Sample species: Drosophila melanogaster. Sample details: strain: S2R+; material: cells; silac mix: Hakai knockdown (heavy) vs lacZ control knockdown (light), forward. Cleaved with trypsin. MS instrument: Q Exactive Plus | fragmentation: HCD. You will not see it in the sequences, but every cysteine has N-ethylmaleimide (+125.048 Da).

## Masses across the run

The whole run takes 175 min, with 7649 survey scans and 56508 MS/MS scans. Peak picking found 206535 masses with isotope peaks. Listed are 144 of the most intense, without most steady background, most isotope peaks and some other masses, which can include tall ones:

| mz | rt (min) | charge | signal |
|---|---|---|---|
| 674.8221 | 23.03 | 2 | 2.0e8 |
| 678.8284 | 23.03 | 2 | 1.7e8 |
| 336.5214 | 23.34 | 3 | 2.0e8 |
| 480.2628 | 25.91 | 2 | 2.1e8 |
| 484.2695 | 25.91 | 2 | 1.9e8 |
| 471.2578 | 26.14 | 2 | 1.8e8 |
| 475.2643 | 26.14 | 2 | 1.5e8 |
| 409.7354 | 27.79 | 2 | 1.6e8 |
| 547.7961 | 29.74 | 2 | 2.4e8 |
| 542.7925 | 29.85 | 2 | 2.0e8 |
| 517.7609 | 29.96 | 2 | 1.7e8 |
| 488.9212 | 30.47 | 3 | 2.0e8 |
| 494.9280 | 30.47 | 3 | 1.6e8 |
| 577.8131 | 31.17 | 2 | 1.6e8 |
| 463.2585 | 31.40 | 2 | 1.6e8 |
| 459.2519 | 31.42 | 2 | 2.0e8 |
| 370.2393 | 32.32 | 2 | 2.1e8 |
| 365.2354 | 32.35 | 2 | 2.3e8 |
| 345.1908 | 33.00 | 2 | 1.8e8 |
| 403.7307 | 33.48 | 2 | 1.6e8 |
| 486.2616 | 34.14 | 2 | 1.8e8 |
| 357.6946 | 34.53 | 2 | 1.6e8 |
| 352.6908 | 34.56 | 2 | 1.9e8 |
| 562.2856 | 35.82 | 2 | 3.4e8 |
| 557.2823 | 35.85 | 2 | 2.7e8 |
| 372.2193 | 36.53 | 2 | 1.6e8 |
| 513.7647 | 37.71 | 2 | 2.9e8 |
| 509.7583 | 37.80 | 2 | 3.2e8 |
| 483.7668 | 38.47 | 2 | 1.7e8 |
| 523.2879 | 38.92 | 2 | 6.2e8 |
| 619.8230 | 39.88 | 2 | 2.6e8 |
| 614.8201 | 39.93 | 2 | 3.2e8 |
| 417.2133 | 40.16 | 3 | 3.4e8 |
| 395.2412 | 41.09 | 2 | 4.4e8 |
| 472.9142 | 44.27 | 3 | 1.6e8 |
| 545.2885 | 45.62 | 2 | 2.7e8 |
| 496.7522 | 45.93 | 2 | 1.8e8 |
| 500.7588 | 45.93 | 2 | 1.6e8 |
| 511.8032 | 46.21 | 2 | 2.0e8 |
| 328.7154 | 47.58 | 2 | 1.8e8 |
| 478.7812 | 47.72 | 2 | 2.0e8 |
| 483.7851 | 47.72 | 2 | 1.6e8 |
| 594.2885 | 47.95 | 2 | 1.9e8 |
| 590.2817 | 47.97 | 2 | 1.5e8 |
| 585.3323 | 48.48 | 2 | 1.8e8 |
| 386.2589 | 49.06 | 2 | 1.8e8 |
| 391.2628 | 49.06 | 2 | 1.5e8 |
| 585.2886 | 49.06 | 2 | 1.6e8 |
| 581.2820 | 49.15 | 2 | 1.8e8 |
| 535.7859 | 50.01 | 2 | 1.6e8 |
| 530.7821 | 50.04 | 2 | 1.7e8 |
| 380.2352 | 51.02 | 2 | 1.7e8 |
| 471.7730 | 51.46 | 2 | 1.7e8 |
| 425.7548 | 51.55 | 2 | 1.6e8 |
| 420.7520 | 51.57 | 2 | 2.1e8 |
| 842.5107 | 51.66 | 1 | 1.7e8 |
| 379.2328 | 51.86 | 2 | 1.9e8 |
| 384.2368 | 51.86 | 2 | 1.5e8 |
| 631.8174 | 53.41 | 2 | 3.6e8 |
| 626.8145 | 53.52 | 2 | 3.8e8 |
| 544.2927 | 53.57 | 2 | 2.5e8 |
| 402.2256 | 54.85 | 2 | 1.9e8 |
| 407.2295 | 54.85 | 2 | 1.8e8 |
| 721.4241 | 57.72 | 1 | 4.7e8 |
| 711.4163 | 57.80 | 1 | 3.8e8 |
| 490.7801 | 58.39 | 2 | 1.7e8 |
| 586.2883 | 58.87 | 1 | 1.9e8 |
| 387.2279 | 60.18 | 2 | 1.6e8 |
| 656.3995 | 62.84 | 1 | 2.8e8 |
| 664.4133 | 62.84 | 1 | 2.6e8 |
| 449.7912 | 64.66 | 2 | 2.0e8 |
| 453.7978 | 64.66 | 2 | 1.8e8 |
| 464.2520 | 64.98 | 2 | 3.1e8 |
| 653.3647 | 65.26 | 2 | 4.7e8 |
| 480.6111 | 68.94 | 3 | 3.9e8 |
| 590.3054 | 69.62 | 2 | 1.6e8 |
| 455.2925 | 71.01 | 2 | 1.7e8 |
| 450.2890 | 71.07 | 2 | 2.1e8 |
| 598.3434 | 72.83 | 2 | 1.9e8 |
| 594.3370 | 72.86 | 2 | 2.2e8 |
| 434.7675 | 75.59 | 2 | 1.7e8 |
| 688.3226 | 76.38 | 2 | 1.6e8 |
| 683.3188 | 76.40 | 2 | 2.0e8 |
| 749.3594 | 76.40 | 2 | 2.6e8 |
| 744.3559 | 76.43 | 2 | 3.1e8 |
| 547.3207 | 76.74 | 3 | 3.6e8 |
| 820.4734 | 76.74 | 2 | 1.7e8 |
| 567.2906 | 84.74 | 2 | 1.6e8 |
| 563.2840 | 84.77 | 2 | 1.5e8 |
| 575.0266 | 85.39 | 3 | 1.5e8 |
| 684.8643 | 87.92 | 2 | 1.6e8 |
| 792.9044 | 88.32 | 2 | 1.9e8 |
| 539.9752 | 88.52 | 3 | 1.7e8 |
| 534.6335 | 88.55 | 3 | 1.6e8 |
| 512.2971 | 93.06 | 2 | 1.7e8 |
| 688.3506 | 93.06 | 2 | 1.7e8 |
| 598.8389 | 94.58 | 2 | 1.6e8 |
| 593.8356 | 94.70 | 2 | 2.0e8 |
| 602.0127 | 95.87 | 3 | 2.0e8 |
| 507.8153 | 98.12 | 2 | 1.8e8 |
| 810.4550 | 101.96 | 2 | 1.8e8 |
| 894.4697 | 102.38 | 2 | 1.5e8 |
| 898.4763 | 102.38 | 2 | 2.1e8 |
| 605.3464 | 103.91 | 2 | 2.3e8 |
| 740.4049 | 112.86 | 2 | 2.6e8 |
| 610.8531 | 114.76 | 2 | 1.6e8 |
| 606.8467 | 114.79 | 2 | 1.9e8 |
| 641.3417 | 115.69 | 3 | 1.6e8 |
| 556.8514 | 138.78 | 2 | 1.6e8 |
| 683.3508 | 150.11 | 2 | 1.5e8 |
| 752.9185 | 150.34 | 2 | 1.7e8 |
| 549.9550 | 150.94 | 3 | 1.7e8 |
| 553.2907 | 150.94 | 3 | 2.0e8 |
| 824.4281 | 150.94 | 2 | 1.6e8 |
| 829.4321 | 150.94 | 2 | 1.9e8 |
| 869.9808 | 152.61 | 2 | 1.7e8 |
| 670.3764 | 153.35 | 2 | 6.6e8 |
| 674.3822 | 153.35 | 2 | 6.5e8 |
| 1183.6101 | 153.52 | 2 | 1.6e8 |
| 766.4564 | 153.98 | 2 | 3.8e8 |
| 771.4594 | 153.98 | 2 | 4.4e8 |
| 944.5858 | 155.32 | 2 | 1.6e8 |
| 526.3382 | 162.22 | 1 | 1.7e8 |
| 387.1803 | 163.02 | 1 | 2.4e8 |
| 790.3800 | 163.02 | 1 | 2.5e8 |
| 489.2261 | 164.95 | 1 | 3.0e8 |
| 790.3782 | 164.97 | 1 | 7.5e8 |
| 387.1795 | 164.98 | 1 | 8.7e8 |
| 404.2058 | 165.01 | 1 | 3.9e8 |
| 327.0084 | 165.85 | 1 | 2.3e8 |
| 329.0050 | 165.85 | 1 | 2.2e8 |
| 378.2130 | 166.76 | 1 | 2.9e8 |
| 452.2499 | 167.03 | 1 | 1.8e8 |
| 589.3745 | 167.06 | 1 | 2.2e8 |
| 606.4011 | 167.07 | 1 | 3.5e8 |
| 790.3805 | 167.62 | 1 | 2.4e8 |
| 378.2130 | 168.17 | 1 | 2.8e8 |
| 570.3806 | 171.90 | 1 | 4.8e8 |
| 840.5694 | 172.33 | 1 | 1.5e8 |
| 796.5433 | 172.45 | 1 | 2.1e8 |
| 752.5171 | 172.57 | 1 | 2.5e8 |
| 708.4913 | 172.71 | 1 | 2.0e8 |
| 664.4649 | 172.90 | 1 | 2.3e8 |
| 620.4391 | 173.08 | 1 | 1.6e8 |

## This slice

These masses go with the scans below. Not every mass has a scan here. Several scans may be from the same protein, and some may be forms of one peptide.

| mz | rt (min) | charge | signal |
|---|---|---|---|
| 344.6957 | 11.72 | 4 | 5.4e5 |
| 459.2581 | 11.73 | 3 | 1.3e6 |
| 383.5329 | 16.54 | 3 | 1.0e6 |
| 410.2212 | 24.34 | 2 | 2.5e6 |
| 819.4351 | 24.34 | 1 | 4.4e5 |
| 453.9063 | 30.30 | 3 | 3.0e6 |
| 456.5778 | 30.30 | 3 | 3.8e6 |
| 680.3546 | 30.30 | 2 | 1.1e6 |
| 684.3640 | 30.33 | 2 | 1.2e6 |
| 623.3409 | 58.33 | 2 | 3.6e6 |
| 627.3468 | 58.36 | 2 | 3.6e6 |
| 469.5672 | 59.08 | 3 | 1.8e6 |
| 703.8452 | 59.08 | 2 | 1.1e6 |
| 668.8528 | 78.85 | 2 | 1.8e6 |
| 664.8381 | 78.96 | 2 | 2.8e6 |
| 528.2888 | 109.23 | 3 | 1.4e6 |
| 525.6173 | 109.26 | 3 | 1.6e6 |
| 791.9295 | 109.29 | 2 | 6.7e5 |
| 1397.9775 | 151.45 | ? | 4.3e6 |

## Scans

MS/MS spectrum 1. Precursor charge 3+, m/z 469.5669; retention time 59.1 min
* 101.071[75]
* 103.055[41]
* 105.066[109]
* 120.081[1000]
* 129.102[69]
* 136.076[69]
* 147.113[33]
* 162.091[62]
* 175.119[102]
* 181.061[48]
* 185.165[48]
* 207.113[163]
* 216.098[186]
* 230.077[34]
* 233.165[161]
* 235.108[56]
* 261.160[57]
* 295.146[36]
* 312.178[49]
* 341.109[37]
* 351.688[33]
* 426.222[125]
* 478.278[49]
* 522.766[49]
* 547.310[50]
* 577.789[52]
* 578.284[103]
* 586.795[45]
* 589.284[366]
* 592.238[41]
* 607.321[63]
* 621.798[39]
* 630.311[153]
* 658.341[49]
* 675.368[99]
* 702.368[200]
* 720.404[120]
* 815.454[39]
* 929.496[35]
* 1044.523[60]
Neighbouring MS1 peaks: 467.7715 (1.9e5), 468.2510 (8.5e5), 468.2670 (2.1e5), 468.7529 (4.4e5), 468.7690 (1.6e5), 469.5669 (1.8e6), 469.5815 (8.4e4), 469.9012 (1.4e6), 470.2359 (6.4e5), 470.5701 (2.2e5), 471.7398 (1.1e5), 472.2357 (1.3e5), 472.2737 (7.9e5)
Assignments: 175.119 is y1 +R; 312.178 is y2 +H; 426.222 is y3 +N; 589.284 is y4 +Y; 295.146 is y4^2+; 702.368 is y5 +L; 351.688 is y5^2+; 815.454 is y6 +L; 929.496 is y7 +N; 1044.523 is y8 +D; 522.766 is y8^2+; 586.795 is y9^2+ +Q; 630.311 is y10^2+ +S; 235.108 is b2 +FS; 592.238 is b5 +QDN; 577.789 is y9-H2O^2+; 578.284 is y9-NH3^2+; 621.798 is y10-NH3^2+; 207.113 is a2; 216.098 is SQ internal; 230.077 is DN internal; 101.071 is Imm-Q; 120.081 is Imm-F; 136.076 is Imm-Y
Ranking:
* FSQDNLLYNHR [0.99]
From: Serendipity locus protein delta (Sry-delta, P07664)

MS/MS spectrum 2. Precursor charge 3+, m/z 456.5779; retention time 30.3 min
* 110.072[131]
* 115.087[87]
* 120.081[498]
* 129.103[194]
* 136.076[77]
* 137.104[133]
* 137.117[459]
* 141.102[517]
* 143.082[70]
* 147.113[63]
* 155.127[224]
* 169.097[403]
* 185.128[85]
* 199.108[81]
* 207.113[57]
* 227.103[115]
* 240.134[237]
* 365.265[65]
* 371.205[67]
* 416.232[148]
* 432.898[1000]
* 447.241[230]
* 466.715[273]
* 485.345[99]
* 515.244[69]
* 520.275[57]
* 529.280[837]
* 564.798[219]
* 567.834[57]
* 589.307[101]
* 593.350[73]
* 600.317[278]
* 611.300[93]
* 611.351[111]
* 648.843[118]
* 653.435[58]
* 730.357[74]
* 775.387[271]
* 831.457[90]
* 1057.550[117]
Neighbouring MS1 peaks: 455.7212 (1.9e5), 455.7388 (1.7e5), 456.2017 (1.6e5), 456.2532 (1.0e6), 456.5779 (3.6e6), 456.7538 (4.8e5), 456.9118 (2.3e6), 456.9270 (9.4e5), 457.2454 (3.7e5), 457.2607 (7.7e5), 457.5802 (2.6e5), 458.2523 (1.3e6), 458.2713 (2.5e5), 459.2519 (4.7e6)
Assignments: 155.127 is y1 +K(+8); 365.265 is y3 +PL; 593.350 is y5 +NN; 831.457 is y7 +TH; 416.232 is y7^2+; 1057.550 is y9 +PE; 529.280 is y9^2+; 564.798 is y10^2+ +A; 600.317 is y11^2+ +A; 648.843 is y12^2+ +P; 432.898 is y12^3+; 169.097 is b2 +AP; 240.134 is b3 +A; 137.117 is y1-H2O; 520.275 is y9-H2O^2+; 141.102 is a2; 115.087 is AA-CO internal; 143.082 is AA internal; 199.108 is PE-CO internal; 227.103 is PE internal; 110.072 is Imm-H
Ranking:
* APAAPETHNNPLK(+8) [0.99]
From: Cell division cycle protein 20 homolog (fzy, Q6NR32)

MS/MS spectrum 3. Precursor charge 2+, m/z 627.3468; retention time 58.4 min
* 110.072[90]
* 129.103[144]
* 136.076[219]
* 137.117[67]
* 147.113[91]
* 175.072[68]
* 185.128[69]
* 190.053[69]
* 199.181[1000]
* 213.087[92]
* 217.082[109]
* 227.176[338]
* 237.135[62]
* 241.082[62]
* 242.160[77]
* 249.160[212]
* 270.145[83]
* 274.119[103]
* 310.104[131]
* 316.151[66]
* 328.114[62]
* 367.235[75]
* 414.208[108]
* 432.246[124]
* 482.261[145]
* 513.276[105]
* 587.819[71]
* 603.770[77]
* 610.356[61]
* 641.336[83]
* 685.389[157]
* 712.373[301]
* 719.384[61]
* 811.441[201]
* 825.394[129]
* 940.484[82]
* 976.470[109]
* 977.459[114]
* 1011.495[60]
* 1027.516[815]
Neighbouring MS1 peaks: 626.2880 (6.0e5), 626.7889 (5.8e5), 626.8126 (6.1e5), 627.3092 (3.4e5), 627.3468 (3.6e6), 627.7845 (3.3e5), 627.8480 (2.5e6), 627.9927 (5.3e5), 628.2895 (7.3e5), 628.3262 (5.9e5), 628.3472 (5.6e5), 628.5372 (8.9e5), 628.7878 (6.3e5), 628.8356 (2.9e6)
Assignments: 242.160 is y2 +SK(+8); 414.208 is y4 +GD; 513.276 is y5 +V; 641.336 is y6 +Q; 712.373 is y7 +A; 811.441 is y8 +V; 940.484 is y9 +E; 1027.516 is y10 +S; 227.176 is b2 +LI; 137.117 is y1-H2O; 199.181 is a2; 217.082 is SE internal; 316.151 is SEV internal
Ranking:
* LISEVAQVGDSK(+8) [0.99]
From: Cell division cycle protein 20 homolog (fzy, Q6NR32)

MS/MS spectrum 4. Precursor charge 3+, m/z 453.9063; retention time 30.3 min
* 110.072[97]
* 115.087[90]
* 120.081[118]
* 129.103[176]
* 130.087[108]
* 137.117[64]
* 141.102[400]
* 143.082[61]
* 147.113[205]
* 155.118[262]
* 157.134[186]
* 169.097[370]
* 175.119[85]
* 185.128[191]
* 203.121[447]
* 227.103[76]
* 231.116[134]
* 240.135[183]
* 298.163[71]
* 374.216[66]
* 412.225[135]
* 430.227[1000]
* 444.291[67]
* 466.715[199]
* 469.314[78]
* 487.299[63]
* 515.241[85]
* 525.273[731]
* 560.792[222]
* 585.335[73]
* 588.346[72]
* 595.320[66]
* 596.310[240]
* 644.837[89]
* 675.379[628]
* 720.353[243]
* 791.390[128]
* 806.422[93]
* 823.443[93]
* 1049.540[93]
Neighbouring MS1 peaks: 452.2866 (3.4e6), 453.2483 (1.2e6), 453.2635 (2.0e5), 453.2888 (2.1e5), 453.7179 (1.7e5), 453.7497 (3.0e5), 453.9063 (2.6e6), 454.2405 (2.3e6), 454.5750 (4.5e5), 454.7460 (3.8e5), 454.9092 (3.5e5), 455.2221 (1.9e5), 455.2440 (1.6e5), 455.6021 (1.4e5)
Against scan 2, this peptide measures about 8.01 Da lighter. The peaks in common include scan 2's b2 and b3. Moved by the same mass, divided by the ion's charge: scan 2's y1 to 147.113, y5 to 585.335, y7 to 823.443, y7^2+ to 412.225, y9 to 1049.540.
Assignments: 147.113 is y1 +K; 585.335 is y5; 823.443 is y7 +TH; 412.225 is y7^2+; 1049.540 is y9 +PE; 525.273 is y9^2+; 560.792 is y10^2+ +A; 596.310 is y11^2+ +A; 644.837 is y12^2+ +P; 430.227 is y12^3+; 169.097 is b2 +AP; 240.135 is b3 +A; 129.103 is y1-H2O; 130.087 is y1-NH3; 806.422 is y7-NH3; 141.102 is a2; 115.087 is AA-CO internal; 143.082 is AA internal; 227.103 is PE internal; 110.072 is Imm-H
Ranking:
* APAAPETHNNPLK [0.99]
From: Cell division cycle protein 20 homolog (fzy, Q6NR32)
Probably mixed in: VMSTLAQR [z=2] - 175.119 is y1; 231.116 is b2; 374.216 is y3; 487.299 is y4; 588.346 is y5; 675.379 is y6

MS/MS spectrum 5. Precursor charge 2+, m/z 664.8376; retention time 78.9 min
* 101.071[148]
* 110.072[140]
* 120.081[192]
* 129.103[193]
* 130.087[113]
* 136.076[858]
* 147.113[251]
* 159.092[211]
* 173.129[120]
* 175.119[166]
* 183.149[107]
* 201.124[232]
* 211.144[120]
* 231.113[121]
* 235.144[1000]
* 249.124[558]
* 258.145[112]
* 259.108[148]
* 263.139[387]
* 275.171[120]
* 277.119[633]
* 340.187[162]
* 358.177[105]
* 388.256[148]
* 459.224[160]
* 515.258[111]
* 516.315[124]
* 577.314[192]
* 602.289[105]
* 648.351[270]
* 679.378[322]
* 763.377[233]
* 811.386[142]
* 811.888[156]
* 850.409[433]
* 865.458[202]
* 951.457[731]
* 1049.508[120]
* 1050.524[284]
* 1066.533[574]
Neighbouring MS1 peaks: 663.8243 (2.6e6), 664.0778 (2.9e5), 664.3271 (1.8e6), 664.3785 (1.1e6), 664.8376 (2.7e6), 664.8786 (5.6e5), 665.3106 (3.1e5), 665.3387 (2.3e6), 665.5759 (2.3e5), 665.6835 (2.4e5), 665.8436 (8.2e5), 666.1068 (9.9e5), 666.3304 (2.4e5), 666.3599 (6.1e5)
Assignments: 147.113 is y1 +K; 275.171 is y2 +Q; 388.256 is y3 +L; 516.315 is y4 +Q; 679.378 is y5 +Y; 865.458 is y6 +W; 1066.533 is y8 +NS; 263.139 is b2 +VY; 129.103 is y1-H2O; 130.087 is y1-NH3; 258.145 is y2-NH3; 1049.508 is y8-NH3; 235.144 is a2; 101.071 is Imm-Q; 136.076 is Imm-Y; 159.092 is Imm-W
Ranking:
* VYNSWYQLQK [0.99]
From: Serendipity locus protein delta (Sry-delta, P07664)

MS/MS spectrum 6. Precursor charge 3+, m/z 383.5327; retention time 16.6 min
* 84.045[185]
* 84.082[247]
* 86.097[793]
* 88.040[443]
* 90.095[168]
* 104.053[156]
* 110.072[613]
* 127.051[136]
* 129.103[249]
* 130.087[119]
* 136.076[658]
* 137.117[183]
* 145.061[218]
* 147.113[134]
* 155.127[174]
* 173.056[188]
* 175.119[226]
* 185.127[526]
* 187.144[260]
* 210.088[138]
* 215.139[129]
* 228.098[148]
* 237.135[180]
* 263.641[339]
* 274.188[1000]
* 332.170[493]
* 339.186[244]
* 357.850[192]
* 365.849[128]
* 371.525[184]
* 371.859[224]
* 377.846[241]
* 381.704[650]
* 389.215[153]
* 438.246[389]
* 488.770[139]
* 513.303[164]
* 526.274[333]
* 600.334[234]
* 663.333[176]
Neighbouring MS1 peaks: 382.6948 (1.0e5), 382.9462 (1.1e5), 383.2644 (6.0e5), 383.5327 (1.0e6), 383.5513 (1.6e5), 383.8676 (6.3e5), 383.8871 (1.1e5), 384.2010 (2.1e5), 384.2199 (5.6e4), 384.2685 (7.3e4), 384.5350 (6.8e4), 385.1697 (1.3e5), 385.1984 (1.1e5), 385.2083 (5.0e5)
Assignments: 175.119 is y1 +R; 274.188 is y2 +V; 389.215 is y3 +D; 526.274 is y4 +H; 263.641 is y4^2+; 663.333 is y5 +H; 332.170 is y5^2+; 381.704 is y6^2+ +V; 438.246 is y7^2+ +I; 488.770 is y8^2+ +T; 173.056 is b2 +DG; 88.040 is a1; 145.061 is a2; 187.144 is TI-CO internal; 215.139 is TI internal; 237.135 is VH internal; 86.097 is Imm-L/I; 110.072 is Imm-H
Ranking:
* DGTIVHHDVR [0.99]
From: Cell division cycle protein 20 homolog (fzy, Q6NR32)

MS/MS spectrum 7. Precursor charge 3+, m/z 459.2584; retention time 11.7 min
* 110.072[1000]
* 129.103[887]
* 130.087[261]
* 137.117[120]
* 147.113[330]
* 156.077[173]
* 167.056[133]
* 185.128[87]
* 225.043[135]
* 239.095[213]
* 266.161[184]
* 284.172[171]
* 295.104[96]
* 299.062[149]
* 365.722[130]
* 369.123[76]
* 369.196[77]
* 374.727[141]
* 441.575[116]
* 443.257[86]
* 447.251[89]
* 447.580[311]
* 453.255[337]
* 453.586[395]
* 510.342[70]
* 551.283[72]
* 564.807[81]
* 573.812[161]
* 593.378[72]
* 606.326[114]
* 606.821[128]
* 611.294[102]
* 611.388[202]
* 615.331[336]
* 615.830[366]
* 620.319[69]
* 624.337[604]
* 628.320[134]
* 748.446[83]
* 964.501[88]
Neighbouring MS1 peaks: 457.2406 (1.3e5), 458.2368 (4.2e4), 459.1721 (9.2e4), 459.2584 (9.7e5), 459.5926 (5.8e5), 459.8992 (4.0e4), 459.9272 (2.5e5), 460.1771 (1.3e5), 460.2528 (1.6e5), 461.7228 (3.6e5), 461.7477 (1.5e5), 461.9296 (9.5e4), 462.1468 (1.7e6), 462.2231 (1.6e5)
Assignments: 147.113 is y1 +K; 284.172 is y2 +H; 510.342 is y4 +LI; 611.388 is y5 +T; 748.446 is y6 +H; 374.727 is y6^2+; 443.257 is y7^2+ +H; 573.812 is y9^2+ +FN; 624.337 is y10^2+ +T; 628.320 is b5; 615.331 is b10^2+; 129.103 is y1-H2O; 130.087 is y1-NH3; 266.161 is y2-H2O; 593.378 is y5-H2O; 365.722 is y6-H2O^2+; 564.807 is y9-H2O^2+; 611.294 is b5-NH3; 606.326 is b10-H2O^2+; 606.821 is b10-NH3^2+; 453.255 is precursor-H2O^3+; 453.586 is precursor-NH3^3+; 110.072 is Imm-H; 615.830 is b10^2+ isotope
Ranking:
* KTFNHHTLIHK [0.99]
From: Serendipity locus protein delta (Sry-delta, P07664)

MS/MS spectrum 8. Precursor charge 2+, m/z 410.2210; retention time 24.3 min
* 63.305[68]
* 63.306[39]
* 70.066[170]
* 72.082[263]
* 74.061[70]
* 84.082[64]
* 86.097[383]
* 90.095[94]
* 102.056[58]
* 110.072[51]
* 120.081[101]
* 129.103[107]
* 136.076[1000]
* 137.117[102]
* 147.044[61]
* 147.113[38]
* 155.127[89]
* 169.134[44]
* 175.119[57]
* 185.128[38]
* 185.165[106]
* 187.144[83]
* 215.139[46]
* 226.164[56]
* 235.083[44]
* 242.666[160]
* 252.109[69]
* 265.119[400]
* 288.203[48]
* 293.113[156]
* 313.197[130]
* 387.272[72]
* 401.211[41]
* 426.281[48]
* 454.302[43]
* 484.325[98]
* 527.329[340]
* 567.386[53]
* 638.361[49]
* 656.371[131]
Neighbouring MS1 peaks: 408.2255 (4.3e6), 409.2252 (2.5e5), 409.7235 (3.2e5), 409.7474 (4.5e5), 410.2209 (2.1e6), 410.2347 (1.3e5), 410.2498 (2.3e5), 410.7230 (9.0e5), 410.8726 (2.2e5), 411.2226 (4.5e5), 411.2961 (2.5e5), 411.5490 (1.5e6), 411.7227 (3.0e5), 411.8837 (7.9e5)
Assignments: 155.127 is y1 +K(+8); 226.164 is y2 +A; 313.197 is y3 +S; 426.281 is y4 +L; 527.329 is y5 +T; 656.371 is y6 +E; 293.113 is b2 +YE; 137.117 is y1-H2O; 638.361 is y6-H2O; 265.119 is a2; 401.211 is precursor-H2O^2+; 187.144 is TL-CO internal; 215.139 is TL internal; 74.061 is Imm-T; 86.097 is Imm-L/I; 102.056 is Imm-E; 136.076 is Imm-Y
Ranking:
* YETLSAK(+8) [0.99]
From: Serendipity locus protein delta (Sry-delta, P07664)

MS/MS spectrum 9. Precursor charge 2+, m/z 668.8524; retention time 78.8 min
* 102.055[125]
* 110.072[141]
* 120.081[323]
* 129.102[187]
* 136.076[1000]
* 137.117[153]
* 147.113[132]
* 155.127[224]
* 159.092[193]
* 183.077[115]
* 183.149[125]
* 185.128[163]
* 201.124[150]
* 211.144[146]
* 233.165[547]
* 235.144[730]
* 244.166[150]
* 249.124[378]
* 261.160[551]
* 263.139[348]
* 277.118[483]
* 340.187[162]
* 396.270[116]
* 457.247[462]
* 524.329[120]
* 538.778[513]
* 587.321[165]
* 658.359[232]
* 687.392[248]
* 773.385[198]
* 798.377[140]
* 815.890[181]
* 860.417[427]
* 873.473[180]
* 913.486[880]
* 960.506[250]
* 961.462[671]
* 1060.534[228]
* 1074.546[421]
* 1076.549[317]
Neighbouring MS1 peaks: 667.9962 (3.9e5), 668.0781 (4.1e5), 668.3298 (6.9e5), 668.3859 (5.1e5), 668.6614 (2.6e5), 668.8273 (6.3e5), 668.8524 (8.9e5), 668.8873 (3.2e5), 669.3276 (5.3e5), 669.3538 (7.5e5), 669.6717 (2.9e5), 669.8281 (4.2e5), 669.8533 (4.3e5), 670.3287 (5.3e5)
Compared with scan 5, this peptide measures about 8.03 Da heavier. The peaks in common include that scan's b2. Moved by the same mass: that scan's y5 to 687.392, y6 to 873.473, y8 to 1074.546.
Assignments: 155.127 is y1 +K(+8); 396.270 is y3 +LQ; 524.329 is y4 +Q; 687.392 is y5 +Y; 873.473 is y6 +W; 960.506 is y7 +S; 1074.546 is y8 +N; 263.139 is b2 +VY; 137.117 is y1-H2O; 235.144 is a2; 136.076 is Imm-Y; 159.092 is Imm-W
Ranking:
* VYNSWYQLQK(+8) [0.90]
From: Serendipity locus protein delta (Sry-delta, P07664)

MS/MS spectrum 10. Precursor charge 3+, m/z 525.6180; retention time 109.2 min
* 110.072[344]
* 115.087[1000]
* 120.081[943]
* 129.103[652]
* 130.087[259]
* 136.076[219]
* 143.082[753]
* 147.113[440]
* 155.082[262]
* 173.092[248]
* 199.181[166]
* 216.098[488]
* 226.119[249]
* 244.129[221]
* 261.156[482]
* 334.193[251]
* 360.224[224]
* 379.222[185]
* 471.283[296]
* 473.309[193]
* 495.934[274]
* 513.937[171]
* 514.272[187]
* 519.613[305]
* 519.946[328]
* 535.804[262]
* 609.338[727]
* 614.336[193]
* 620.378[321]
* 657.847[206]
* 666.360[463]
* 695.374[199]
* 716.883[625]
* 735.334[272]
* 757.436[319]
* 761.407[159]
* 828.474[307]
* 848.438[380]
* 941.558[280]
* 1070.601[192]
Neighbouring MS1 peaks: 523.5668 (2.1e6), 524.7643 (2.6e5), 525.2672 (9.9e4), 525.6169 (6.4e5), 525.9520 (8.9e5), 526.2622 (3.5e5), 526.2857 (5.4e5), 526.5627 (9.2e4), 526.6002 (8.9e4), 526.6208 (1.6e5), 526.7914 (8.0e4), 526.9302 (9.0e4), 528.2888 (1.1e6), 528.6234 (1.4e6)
Assignments: 147.113 is y1 +K; 261.156 is y2 +N; 360.224 is y3 +V; 473.309 is y4 +L; 620.378 is y5 +F; 757.436 is y6 +H; 379.222 is y6^2+; 828.474 is y7 +A; 941.558 is y8 +L; 471.283 is y8^2+; 1070.601 is y9 +E; 535.804 is y9^2+; 609.338 is y10^2+ +F; 666.360 is y11^2+ +N; 716.883 is y12^2+ +T; 143.082 is b2 +AA; 244.129 is b3 +T; 657.847 is b12^2+; 129.103 is y1-H2O; 130.087 is y1-NH3; 226.119 is b3-H2O; 115.087 is a2; 519.613 is precursor-H2O^3+; 519.946 is precursor-NH3^3+; 155.082 is AT-H2O internal; 173.092 is AT internal; 216.098 is TN internal; 110.072 is Imm-H; 120.081 is Imm-F
Ranking:
* AATNFELAHFLVNK [0.99]
From: Cell division cycle protein 20 homolog (fzy, Q6NR32)

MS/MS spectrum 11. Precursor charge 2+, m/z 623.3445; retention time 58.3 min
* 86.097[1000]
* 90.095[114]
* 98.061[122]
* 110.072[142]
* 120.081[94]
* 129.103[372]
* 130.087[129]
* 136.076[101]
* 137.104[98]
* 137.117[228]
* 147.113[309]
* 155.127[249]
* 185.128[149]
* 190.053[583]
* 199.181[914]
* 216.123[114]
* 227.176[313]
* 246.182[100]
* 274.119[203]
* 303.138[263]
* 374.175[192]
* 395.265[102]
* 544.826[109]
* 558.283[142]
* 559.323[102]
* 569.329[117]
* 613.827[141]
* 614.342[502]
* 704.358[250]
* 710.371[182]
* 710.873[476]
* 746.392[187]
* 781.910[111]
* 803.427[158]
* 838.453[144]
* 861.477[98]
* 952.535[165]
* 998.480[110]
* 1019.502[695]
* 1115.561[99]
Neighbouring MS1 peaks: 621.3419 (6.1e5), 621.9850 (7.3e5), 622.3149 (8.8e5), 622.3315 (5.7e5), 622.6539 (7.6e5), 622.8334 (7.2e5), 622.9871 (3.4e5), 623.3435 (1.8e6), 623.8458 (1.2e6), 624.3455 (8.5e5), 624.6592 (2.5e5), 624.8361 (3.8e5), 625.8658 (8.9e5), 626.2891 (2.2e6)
Against scan 3, the neutral mass is about 8.00 Da lighter. Recurring here: scan 3's b2. Moved by the same mass: scan 3's y7 to 704.358, y8 to 803.427, y10 to 1019.502.
Assignments: 147.113 is y1 +K; 704.358 is y7; 803.427 is y8 +V; 1019.502 is y10 +SE; 227.176 is b2 +LI; 129.103 is y1-H2O; 130.087 is y1-NH3; 1115.561 is y11-NH3; 558.283 is y11-NH3^2+; 199.181 is a2; 86.097 is Imm-L/I
Ranking:
* LISEVAQVGDSK [0.90]
From: Cell division cycle protein 20 homolog (fzy, Q6NR32)

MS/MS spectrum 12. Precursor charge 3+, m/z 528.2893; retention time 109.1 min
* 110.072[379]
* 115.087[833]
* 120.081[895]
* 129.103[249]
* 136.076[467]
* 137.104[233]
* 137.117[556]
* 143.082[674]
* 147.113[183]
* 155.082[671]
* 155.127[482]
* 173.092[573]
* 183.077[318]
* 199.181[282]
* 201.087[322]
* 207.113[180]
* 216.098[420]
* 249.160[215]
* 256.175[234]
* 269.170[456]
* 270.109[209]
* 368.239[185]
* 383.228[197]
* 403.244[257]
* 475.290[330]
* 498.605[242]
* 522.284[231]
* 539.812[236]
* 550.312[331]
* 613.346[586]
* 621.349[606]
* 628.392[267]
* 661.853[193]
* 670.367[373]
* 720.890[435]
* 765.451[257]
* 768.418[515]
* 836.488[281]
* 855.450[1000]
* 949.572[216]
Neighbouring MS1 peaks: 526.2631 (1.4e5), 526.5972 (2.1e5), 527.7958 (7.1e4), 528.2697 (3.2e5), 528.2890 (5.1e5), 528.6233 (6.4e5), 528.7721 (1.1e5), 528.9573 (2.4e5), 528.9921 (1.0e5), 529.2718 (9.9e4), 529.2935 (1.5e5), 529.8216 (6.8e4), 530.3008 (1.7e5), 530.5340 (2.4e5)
Relative to scan 10, the neutral mass is about 8.01 Da heavier. Shared peaks include scan 10's b2. Moved by the same mass: that scan's y1 to 155.127, y2 to 269.170, y3 to 368.239, y5 to 628.392, y6 to 765.451.
Assignments: 155.127 is y1 +K(+8); 269.170 is y2 +N; 368.239 is y3 +V; 628.392 is y5 +FL; 765.451 is y6 +H; 383.228 is y6^2+; 836.488 is y7 +A; 949.572 is y8 +L; 475.290 is y8^2+; 539.812 is y9^2+ +E; 613.346 is y10^2+ +F; 670.367 is y11^2+ +N; 720.890 is y12^2+ +T; 143.082 is b2 +AA; 137.117 is y1-H2O; 661.853 is y11-NH3^2+; 115.087 is a2; 522.284 is precursor-H2O^3+; 155.082 is AT-H2O internal; 173.092 is AT internal; 216.098 is TN internal; 110.072 is Imm-H; 120.081 is Imm-F
Ranking:
* AATNFELAHFLVNK(+8) [0.99]
From: Cell division cycle protein 20 homolog (fzy, Q6NR32)

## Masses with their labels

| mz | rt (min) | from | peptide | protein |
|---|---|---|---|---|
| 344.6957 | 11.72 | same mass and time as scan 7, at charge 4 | KTFNHHTLIHK | Sry-delta |
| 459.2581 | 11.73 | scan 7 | KTFNHHTLIHK | Sry-delta |
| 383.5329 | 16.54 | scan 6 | DGTIVHHDVR | fzy |
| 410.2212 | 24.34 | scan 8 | YETLSAK(+8) | Sry-delta |
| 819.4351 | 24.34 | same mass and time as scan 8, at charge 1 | YETLSAK(+8) | Sry-delta |
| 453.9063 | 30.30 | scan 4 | APAAPETHNNPLK | fzy |
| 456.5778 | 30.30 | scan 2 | APAAPETHNNPLK(+8) | fzy |
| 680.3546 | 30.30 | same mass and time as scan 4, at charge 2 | APAAPETHNNPLK | fzy |
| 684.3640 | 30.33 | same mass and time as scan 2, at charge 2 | APAAPETHNNPLK(+8) | fzy |
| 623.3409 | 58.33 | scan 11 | LISEVAQVGDSK | fzy |
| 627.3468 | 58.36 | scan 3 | LISEVAQVGDSK(+8) | fzy |
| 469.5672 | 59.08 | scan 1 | FSQDNLLYNHR | Sry-delta |
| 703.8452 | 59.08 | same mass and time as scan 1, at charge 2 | FSQDNLLYNHR | Sry-delta |
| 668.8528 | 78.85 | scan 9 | VYNSWYQLQK(+8) | Sry-delta |
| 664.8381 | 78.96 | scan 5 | VYNSWYQLQK | Sry-delta |
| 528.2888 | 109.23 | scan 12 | AATNFELAHFLVNK(+8) | fzy |
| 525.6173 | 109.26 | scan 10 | AATNFELAHFLVNK | fzy |
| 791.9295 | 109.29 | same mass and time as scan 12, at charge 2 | AATNFELAHFLVNK(+8) | fzy |
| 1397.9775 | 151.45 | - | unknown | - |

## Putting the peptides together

- Scans 1, 5, 7, 8 and 9: 4 peptides of Serendipity locus protein delta (Sry-delta, P07664). These scans cover residues 23-29, 202-211, 288-298 and 321-331 of its 433 residues.
- Scans 2, 3, 4, 6, 10, 11 and 12: 4 peptides of Cell division cycle protein 20 homolog (fzy, Q6NR32). These scans cover residues 94-107, 142-153, 164-176 and 312-321 of its 526 residues.